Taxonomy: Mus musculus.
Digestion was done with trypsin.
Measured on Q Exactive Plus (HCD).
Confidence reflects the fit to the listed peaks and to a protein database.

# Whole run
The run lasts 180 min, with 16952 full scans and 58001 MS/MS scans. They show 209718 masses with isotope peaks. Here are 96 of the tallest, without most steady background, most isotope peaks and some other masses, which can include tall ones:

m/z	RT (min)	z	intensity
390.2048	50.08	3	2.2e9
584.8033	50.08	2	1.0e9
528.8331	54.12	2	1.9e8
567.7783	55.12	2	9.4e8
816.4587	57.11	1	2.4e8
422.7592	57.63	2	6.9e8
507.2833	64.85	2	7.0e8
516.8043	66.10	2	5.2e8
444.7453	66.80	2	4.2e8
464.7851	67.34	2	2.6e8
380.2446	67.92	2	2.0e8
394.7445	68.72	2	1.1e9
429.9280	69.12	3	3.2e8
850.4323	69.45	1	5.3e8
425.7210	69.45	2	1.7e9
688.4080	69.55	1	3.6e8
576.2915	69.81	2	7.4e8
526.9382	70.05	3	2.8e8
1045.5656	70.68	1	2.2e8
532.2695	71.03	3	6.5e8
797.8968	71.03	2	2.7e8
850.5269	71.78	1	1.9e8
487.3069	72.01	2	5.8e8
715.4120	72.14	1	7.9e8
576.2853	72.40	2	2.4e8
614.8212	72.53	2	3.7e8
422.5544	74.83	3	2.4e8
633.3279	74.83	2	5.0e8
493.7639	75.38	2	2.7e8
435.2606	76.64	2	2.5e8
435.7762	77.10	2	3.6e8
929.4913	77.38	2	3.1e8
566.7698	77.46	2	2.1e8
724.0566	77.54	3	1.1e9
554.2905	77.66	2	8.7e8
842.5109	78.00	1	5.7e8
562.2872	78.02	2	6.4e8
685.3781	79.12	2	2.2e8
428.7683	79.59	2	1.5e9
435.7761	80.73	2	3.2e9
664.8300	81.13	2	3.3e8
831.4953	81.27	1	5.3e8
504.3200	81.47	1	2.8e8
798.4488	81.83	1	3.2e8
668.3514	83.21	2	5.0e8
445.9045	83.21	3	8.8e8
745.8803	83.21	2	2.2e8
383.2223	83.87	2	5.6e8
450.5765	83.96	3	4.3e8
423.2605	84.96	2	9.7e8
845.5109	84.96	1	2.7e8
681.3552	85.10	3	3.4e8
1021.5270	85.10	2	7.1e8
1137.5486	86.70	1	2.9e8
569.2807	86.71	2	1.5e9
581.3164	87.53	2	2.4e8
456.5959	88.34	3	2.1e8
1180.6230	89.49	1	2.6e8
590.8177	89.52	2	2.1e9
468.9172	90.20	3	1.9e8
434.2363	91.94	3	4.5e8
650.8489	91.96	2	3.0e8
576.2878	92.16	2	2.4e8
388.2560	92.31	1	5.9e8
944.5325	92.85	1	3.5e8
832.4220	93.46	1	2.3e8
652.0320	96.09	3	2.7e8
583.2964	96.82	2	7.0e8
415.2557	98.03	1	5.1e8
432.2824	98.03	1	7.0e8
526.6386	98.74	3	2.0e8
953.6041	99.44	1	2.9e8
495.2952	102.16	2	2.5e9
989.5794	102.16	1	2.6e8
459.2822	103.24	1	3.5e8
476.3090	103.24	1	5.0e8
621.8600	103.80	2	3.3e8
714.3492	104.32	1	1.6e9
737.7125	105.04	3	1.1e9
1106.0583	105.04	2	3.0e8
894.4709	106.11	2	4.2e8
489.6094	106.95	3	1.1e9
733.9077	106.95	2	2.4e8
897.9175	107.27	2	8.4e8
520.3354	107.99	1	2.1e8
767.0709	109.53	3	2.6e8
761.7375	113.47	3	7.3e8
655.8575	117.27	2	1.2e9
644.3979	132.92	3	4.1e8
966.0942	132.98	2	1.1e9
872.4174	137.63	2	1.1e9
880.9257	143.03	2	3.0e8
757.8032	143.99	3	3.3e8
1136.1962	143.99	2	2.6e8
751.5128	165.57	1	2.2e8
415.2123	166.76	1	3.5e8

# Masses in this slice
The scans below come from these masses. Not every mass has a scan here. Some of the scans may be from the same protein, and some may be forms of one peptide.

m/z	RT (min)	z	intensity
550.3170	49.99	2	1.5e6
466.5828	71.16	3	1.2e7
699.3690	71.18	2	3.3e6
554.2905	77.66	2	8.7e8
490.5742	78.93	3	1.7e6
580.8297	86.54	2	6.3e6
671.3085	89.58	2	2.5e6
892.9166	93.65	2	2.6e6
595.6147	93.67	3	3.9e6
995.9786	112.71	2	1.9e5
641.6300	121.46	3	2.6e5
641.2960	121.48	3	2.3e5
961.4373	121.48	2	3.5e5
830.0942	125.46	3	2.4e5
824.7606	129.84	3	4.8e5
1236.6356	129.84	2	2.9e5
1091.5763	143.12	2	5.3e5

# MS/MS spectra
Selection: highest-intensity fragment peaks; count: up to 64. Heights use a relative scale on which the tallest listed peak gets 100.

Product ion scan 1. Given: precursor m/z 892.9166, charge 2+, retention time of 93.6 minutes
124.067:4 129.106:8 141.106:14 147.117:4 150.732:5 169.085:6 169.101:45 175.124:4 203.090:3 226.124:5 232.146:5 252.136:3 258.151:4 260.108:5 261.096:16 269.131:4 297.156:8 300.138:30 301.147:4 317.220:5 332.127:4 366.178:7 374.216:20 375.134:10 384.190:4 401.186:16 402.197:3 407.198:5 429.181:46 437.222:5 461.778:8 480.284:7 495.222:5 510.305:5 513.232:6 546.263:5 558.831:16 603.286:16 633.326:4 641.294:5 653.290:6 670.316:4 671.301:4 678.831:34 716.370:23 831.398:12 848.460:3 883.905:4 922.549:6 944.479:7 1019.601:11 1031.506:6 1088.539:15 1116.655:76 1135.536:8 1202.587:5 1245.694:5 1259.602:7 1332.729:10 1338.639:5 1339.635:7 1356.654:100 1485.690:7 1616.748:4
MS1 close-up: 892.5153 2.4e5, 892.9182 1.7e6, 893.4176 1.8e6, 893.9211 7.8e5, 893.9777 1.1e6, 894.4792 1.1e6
Peak assignments: {"374.216": "y4", "546.263": "y6", "603.286": "y7", "716.370": "y8", "831.398": "y9", "944.479": "y10", "1031.506": "y11", "1088.539": "y12", "1202.587": "y13", "1259.602": "y14", "1356.654": "y15", "678.831": "y15(2+)", "1485.690": "y16", "1616.748": "y17", "300.138": "b3", "429.181": "b4", "407.198": "y9-H2O(2+)", "1338.639": "y15-H2O", "1339.635": "y15-NH3", "670.316": "y15-NH3(2+)", "401.186": "a4", "883.905": "parent-H2O(2+)", "332.127": "int AME"}
Candidates: {"PAMEPGNGSLDLGGDAAGR": "good"}

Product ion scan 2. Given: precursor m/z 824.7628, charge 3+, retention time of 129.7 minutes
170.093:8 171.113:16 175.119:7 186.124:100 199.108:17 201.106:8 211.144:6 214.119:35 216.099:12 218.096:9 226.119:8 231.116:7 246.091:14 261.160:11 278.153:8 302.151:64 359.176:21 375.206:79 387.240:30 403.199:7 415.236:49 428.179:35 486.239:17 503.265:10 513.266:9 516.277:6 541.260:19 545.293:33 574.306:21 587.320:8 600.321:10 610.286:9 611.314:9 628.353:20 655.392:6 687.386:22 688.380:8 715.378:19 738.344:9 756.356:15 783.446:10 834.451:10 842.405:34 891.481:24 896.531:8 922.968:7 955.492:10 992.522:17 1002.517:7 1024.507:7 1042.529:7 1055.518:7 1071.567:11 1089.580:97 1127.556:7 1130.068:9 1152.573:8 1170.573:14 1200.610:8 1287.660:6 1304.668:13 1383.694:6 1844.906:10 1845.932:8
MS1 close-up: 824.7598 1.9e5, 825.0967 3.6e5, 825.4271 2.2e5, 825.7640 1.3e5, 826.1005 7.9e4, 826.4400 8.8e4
Peak assignments: {"278.153": "y2", "375.206": "y3", "503.265": "y4", "574.306": "y5", "687.386": "y6", "834.451": "y7", "891.481": "y8", "992.522": "y9", "1089.580": "y10", "545.293": "y10(2+)", "1304.668": "y12", "1844.906": "y17", "922.968": "y17(2+)", "1130.068": "y21(2+)", "214.119": "b2", "628.353": "b6", "1055.518": "b10", "1383.694": "b13", "486.239": "y4-NH3", "1071.567": "y10-H2O", "1200.610": "y11-NH3", "600.321": "y11-H2O(2+)", "611.314": "b6-NH3", "186.124": "a2", "171.113": "int PT-CO", "199.108": "int PT", "211.144": "int LP", "216.099": "int TN", "226.119": "int QP", "261.160": "int FL", "302.151": "int PGF", "403.199": "int PTGF", "415.236": "int PGFL", "428.179": "int PTND", "541.260": "int PTNDL", "587.320": "int PTGFLA"}
Candidates: {"NVPGFLPTNDLSQPTGFLAQPMK": "firm"}
Source protein: CCR4-NOT transcription complex subunit 1 (Cnot1, Q6ZQ08)

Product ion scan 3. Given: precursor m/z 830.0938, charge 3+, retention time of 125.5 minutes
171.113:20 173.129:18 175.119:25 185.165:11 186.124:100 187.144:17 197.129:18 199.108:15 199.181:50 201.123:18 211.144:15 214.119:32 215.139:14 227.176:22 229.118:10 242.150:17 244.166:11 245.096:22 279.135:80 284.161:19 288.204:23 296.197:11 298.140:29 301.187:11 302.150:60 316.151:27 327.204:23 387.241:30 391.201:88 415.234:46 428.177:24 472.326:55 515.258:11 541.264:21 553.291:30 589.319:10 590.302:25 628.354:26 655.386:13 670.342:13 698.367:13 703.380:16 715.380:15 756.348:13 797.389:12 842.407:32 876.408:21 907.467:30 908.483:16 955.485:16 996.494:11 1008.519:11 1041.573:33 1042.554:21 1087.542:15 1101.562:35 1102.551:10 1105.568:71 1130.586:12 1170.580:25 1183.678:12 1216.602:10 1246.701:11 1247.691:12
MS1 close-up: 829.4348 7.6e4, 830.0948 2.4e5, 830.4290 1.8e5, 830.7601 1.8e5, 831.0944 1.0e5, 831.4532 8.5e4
Relative to scan 2, the neutral mass is about 15.99 Da heavier. Shared peaks include scan 2's b2 and b6. Shifted by that mass: scan 2's y3 to 391.201, y5 to 590.302, y6 to 703.380, y8 to 907.467, y9 to 1008.519.
Peak assignments: {"391.201": "y3", "590.302": "y5", "703.380": "y6", "907.467": "y8", "1008.519": "y9", "1105.568": "y10", "553.291": "y10(2+)", "214.119": "b2", "515.258": "b5", "628.354": "b6", "327.204": "y3-CH4SO", "1041.573": "y10-CH4SO", "1087.542": "y10-H2O", "1216.602": "y11-NH3", "186.124": "a2", "298.140": "int DLS-H2O", "302.150": "int PGF", "316.151": "int DLS", "415.234": "int PGFL", "428.177": "int PTND", "541.264": "int PTNDL"}
Candidates: {"NVPGFLPTNDLSQPTGFLAQPM[Oxidation]K": "good"}
Source protein: CCR4-NOT transcription complex subunit 1 (Cnot1, Q6ZQ08)

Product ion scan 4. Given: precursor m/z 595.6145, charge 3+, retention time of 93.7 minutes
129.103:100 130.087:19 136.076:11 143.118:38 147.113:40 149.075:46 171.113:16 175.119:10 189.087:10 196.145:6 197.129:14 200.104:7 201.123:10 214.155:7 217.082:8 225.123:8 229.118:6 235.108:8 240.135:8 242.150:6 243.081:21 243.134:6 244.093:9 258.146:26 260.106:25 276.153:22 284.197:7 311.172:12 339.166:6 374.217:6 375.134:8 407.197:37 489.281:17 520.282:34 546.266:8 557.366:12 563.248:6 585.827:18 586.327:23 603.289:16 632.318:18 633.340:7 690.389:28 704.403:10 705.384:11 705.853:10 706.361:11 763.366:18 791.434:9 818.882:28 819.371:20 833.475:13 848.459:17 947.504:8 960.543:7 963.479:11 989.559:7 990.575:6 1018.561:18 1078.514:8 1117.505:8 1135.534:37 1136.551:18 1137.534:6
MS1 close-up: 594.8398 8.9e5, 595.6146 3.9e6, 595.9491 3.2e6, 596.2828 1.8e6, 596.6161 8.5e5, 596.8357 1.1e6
Peak assignments: {"147.113": "y1", "276.153": "y2", "407.197": "y3", "520.282": "y4", "690.389": "y6", "791.434": "y7", "848.459": "y8", "963.479": "y9", "1078.514": "y10", "1135.534": "y11", "632.318": "y12(2+)", "705.853": "y13(2+)", "763.366": "y14(2+)", "260.106": "b2", "375.134": "b3", "129.103": "y1-H2O", "130.087": "y1-NH3", "258.146": "y2-H2O", "818.882": "y15-NH3(2+)", "243.081": "b2-NH3", "143.118": "int GL-CO", "171.113": "int GL", "244.093": "int QD", "284.197": "int GLL", "706.361": "y13(2+) isotope"}
Candidates: {"MQDFKGDDGTGLLMEK": "firm"}
Source protein: X-linked lymphocyte-regulated protein 5C (Xlr5c, Q9JJR2)

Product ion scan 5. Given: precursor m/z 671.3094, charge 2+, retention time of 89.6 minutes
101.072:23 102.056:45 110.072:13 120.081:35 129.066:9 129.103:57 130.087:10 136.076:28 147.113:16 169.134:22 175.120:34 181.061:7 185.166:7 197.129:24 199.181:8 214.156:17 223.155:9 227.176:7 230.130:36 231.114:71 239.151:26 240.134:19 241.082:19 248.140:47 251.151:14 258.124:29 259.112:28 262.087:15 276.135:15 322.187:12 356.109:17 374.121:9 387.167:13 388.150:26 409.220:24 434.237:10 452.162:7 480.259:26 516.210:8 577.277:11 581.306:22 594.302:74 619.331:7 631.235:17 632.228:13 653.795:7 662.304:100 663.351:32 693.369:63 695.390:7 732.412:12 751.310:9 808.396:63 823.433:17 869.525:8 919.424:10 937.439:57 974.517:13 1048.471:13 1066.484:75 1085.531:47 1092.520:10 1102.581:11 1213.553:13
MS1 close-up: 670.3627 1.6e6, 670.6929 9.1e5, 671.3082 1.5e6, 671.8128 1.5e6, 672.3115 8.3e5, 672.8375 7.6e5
Peak assignments: {"175.120": "y1", "322.187": "y2", "409.220": "y3", "480.259": "y4", "594.302": "y5", "693.369": "y6", "808.396": "y7", "937.439": "y8", "1066.484": "y9", "1213.553": "y10", "276.135": "b2", "577.277": "y5-NH3", "919.424": "y8-H2O", "1048.471": "y9-H2O", "258.124": "b2-H2O", "259.112": "b2-NH3", "387.167": "b3-H2O", "388.150": "b3-NH3", "516.210": "b4-H2O", "631.235": "b5-H2O", "632.228": "b5-NH3", "101.072": "a1", "248.140": "a2", "662.304": "parent-H2O(2+)", "356.109": "int EED-H2O", "374.121": "int EED", "102.056": "immonium E", "120.081": "immonium F"}
Candidates: {"QFEEDVNASFR": "firm"}
Source protein: X-linked lymphocyte-regulated protein 5C (Xlr5c, Q9JJR2)

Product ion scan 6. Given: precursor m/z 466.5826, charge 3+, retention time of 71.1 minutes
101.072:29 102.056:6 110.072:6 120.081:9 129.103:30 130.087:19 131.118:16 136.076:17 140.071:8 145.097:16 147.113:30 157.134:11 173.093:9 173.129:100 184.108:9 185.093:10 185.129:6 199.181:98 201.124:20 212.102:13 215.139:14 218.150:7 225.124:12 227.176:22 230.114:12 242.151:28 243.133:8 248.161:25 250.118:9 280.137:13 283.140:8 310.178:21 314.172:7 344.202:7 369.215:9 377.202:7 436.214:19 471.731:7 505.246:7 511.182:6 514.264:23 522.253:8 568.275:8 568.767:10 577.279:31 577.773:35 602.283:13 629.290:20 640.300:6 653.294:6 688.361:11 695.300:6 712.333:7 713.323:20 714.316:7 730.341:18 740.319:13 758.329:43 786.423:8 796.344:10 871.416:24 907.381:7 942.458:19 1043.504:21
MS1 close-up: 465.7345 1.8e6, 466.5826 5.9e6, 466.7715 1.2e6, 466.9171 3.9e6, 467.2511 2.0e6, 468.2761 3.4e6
Peak assignments: {"147.113": "y1", "248.161": "y2", "377.202": "y3", "514.264": "y4", "629.290": "y5", "758.329": "y6", "871.416": "y7", "436.214": "y7(2+)", "942.458": "y8", "471.731": "y8(2+)", "1043.504": "y9", "522.253": "y9(2+)", "227.176": "b2", "129.103": "y1-H2O", "130.087": "y1-NH3", "740.319": "y6-H2O", "577.279": "y10-H2O(2+)", "577.773": "y10-NH3(2+)", "199.181": "a2", "145.097": "int TA-CO", "157.134": "int AI-CO", "173.093": "int TA", "185.129": "int AI", "212.102": "int QT-H2O", "215.139": "int IE-CO", "225.124": "int IE-H2O", "230.114": "int QT", "242.151": "int LQ", "243.133": "int IE", "314.172": "int AIE", "511.182": "int EDHE", "101.072": "immonium Q", "102.056": "immonium E", "110.072": "immonium H"}
Candidates: {"ILQTAIEDHETK": "firm"}
Source protein: X-linked lymphocyte-regulated protein 5C (Xlr5c, Q9JJR2)

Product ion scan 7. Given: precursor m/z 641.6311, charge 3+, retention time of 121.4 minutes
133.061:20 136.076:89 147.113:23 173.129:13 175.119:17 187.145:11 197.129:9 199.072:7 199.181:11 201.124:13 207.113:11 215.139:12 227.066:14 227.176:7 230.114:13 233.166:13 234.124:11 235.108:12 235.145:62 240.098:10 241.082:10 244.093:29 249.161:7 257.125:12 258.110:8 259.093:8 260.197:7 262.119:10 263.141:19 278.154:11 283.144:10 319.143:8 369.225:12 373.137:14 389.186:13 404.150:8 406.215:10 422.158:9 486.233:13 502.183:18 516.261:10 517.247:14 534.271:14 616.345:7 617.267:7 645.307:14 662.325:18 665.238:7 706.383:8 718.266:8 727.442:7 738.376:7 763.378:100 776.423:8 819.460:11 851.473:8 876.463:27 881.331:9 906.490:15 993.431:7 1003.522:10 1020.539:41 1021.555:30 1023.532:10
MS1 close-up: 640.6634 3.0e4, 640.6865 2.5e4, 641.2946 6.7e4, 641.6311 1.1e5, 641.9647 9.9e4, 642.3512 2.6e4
Peak assignments: {"147.113": "y1", "278.154": "y2", "406.215": "y3", "534.271": "y4", "662.325": "y5", "763.378": "y6", "876.463": "y7", "1023.532": "y8", "244.093": "b2", "373.137": "b3", "502.183": "b4", "665.238": "b5", "389.186": "y3-NH3", "516.261": "y4-H2O", "517.247": "y4-NH3", "645.307": "y5-NH3", "227.066": "b2-NH3", "881.331": "b7-H2O", "187.145": "int IT-CO", "197.129": "int IT-H2O", "207.113": "int FS-CO", "215.139": "int IT", "230.114": "int TQ", "235.108": "int FS", "240.098": "int QE-H2O", "241.082": "int EE-H2O", "257.125": "int QQ", "258.110": "int QE", "259.093": "int EE", "422.158": "int EEY", "486.233": "int TQQQ", "136.076": "immonium Y"}
Candidates: {"DQEEYFSFITQQQMK selected as M+1": "firm"}
Source protein: X-linked lymphocyte-regulated protein 5C (Xlr5c, Q9JJR2)

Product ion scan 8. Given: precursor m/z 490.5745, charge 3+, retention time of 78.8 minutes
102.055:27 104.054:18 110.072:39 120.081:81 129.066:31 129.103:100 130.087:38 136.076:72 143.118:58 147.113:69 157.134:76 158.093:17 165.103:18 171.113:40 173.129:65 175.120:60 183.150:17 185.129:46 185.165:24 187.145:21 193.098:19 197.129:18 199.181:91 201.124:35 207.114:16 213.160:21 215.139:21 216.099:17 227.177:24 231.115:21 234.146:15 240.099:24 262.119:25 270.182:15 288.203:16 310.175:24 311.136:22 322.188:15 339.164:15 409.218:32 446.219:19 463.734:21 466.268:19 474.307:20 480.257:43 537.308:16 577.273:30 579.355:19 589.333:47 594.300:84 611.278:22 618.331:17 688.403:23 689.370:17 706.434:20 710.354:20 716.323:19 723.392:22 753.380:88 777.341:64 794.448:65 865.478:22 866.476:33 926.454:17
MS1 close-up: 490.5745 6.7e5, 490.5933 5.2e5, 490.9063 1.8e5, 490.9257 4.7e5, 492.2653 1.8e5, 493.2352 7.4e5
Compared with scan 5, the neutral mass is about 128.10 Da heavier. Recurring here: that scan's y1, y2, y3, y4 and y5.
Peak assignments: {"175.120": "y1", "322.188": "y2", "409.218": "y3", "480.257": "y4", "594.300": "y5", "777.341": "b6", "158.093": "y1-NH3", "577.273": "y5-NH3", "102.055": "immonium E", "120.081": "immonium F"}
Candidates: {"KQFEEDVNASFR": "firm"}
Source protein: X-linked lymphocyte-regulated protein 5C (Xlr5c, Q9JJR2)

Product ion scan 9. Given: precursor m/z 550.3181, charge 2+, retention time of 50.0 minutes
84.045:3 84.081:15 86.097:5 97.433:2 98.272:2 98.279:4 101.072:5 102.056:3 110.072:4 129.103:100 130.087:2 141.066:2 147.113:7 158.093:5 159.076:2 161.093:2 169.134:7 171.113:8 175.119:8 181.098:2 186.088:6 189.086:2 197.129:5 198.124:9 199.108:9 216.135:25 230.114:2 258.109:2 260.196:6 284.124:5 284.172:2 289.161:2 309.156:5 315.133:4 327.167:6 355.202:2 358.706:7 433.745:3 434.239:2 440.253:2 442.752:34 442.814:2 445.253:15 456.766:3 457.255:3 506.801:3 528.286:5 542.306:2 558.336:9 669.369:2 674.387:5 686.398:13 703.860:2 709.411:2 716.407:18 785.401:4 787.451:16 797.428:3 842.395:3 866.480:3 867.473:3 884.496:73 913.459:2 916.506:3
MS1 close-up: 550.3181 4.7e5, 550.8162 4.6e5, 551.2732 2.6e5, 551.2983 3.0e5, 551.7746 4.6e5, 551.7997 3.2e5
Peak assignments: {"175.119": "y1", "289.161": "y2", "445.253": "y4", "558.336": "y5", "686.398": "y6", "787.451": "y7", "884.496": "y8", "442.752": "y8(2+)", "506.801": "y9(2+)", "216.135": "b2", "158.093": "y1-NH3", "669.369": "y6-NH3", "866.480": "y8-H2O", "867.473": "y8-NH3", "433.745": "y8-H2O(2+)", "434.239": "y8-NH3(2+)", "198.124": "b2-H2O", "199.108": "b2-NH3", "171.113": "int IG", "230.114": "int TQ", "309.156": "int PTQ-H2O", "327.167": "int PTQ", "440.253": "int PTQI", "84.045": "immonium Q-NH3", "84.081": "immonium K-NH3", "86.097": "immonium L/I", "101.072": "immonium Q"}
Candidates: {"SKPTQIGVNR": "firm"}
Source protein: Zinc finger protein 638 (Znf638, Q61464)

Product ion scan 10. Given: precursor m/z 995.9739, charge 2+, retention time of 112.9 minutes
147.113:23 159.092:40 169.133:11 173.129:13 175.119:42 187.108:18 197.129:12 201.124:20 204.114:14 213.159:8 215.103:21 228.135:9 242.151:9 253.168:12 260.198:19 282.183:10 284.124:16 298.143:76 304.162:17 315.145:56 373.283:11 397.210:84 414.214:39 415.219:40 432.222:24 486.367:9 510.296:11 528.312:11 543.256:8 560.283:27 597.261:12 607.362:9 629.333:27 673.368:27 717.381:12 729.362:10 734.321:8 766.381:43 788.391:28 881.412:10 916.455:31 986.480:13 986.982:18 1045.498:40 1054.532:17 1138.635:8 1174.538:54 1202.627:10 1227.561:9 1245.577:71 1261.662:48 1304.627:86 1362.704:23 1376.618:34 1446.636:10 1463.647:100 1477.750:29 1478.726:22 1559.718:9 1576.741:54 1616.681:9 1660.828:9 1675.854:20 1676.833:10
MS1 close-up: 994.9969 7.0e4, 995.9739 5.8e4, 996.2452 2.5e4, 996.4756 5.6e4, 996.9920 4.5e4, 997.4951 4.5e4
Peak assignments: {"175.119": "y1", "304.162": "y2", "432.222": "y3", "560.283": "y4", "673.368": "y5", "788.391": "y6", "916.455": "y7", "1045.498": "y8", "1174.538": "y9", "1245.577": "y10", "1376.618": "y11", "1463.647": "y12", "1576.741": "y13", "215.103": "b2", "415.219": "b4", "528.312": "b5", "1559.718": "b14", "414.214": "y3-H2O", "543.256": "y4-NH3", "1227.561": "y10-H2O", "1446.636": "y12-NH3", "298.143": "b3-H2O", "397.210": "b4-H2O", "510.296": "b5-H2O", "187.108": "a2", "986.982": "parent-H2O(2+)", "173.129": "int VT-CO", "201.124": "int VT", "213.159": "int VL", "242.151": "int LQ"}
Candidates: {"DVTVLSMAEEQDLQQER": "firm"}
Source protein: Zinc finger protein 638 (Znf638, Q61464)

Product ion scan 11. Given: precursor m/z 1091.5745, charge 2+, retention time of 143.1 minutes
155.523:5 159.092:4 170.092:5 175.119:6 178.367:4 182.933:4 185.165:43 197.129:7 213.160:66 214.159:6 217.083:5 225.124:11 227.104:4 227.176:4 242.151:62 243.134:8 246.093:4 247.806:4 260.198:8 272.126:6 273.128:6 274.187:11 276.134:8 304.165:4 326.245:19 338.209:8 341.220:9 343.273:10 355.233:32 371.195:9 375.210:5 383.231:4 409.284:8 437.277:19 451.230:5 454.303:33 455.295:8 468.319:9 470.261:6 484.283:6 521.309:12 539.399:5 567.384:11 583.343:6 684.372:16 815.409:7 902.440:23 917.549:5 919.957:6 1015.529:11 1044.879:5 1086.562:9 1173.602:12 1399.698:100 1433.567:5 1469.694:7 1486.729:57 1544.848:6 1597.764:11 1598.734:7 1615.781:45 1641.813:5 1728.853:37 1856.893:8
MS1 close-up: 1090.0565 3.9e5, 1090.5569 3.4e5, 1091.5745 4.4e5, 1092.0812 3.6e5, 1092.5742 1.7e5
Peak assignments: {"260.198": "y2", "521.309": "y4", "684.372": "y5", "815.409": "y6", "902.440": "y7", "1015.529": "y8", "1086.562": "y9", "1173.602": "y10", "1399.698": "y12", "1486.729": "y13", "1615.781": "y14", "1728.853": "y15", "1856.893": "y16", "213.160": "b2", "326.245": "b3", "454.303": "b4", "567.384": "b5", "1469.694": "y13-NH3", "1597.764": "y14-H2O", "1598.734": "y14-NH3", "919.957": "y16-H2O(2+)", "437.277": "b4-NH3", "185.165": "a2", "217.083": "int ES", "225.124": "int LE-H2O", "227.104": "int PE", "227.176": "int IL", "242.151": "int LQ", "243.134": "int LE", "355.233": "int ILQ", "371.195": "int QLE", "468.319": "int ILQL"}
Candidates: {"VILQLESPESALSMYNFLK": "good"}
Source protein: Zinc finger protein 638 (Znf638, Q61464)

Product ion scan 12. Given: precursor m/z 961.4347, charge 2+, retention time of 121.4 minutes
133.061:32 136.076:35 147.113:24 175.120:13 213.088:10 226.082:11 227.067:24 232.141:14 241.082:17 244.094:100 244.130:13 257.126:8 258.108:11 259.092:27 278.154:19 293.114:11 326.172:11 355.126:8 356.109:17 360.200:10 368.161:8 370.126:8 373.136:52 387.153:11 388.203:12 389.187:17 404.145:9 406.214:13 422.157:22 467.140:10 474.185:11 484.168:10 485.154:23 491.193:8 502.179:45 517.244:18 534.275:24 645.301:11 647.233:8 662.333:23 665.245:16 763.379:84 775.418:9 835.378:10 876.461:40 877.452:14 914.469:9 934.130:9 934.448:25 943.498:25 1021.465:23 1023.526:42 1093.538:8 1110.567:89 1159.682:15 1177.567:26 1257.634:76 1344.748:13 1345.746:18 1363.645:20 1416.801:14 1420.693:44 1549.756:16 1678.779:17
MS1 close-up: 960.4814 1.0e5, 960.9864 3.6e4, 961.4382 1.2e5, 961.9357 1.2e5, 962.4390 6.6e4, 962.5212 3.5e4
Peak assignments: {"147.113": "y1", "278.154": "y2", "406.214": "y3", "534.275": "y4", "662.333": "y5", "763.379": "y6", "876.461": "y7", "1023.526": "y8", "1110.567": "y9", "1257.634": "y10", "1420.693": "y11", "1549.756": "y12", "1678.779": "y13", "244.094": "b2", "373.136": "b3", "502.179": "b4", "665.245": "b5", "388.203": "y3-H2O", "389.187": "y3-NH3", "517.244": "y4-NH3", "645.301": "y5-NH3", "1093.538": "y9-NH3", "226.082": "b2-H2O", "227.067": "b2-NH3", "355.126": "b3-H2O", "356.109": "b3-NH3", "484.168": "b4-H2O", "485.154": "b4-NH3", "647.233": "b5-H2O", "474.185": "a4", "241.082": "int EE-H2O", "257.126": "int QQ", "258.108": "int QE", "259.092": "int EE", "293.114": "int EY", "387.153": "int QEE", "404.145": "int EEY-H2O", "422.157": "int EEY", "136.076": "immonium Y"}
Candidates: {"DQEEYFSFITQQQMK": "good"}
Source protein: X-linked lymphocyte-regulated protein 5C (Xlr5c, Q9JJR2)

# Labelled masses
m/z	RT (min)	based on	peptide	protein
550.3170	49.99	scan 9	SKPTQIGVNR	Znf638
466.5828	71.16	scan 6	ILQTAIEDHETK	Xlr5c
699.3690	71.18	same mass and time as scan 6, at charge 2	ILQTAIEDHETK	Xlr5c
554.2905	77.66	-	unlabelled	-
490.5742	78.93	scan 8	KQFEEDVNASFR	Xlr5c
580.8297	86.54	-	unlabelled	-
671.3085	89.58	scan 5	QFEEDVNASFR	Xlr5c
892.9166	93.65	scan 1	PAMEPGNGSLDLGGDAAGR	-
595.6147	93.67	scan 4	MQDFKGDDGTGLLMEK	Xlr5c
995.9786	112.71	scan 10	DVTVLSMAEEQDLQQER	Znf638
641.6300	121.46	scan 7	DQEEYFSFITQQQMK selected as M+1	Xlr5c
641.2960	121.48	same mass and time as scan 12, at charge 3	DQEEYFSFITQQQMK	Xlr5c
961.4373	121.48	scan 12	DQEEYFSFITQQQMK	Xlr5c
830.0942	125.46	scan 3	NVPGFLPTNDLSQPTGFLAQPM[Oxidation]K	Cnot1
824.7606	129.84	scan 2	NVPGFLPTNDLSQPTGFLAQPMK	Cnot1
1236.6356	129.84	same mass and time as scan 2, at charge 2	NVPGFLPTNDLSQPTGFLAQPMK	Cnot1
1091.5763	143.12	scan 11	VILQLESPESALSMYNFLK	Znf638

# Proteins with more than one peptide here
- Scans 4, 5, 6, 7, 8 and 12: 5 peptides of X-linked lymphocyte-regulated protein 5C (Xlr5c, Q9JJR2). These scans cover residues 66-81, 83-94 and 138-164 of its 179 residues.
- Scans 9, 10 and 11: 3 peptides of Zinc finger protein 638 (Znf638, Q61464). These scans cover residues 1043-1061, 1453-1462 and 1656-1672 of its 1960 residues.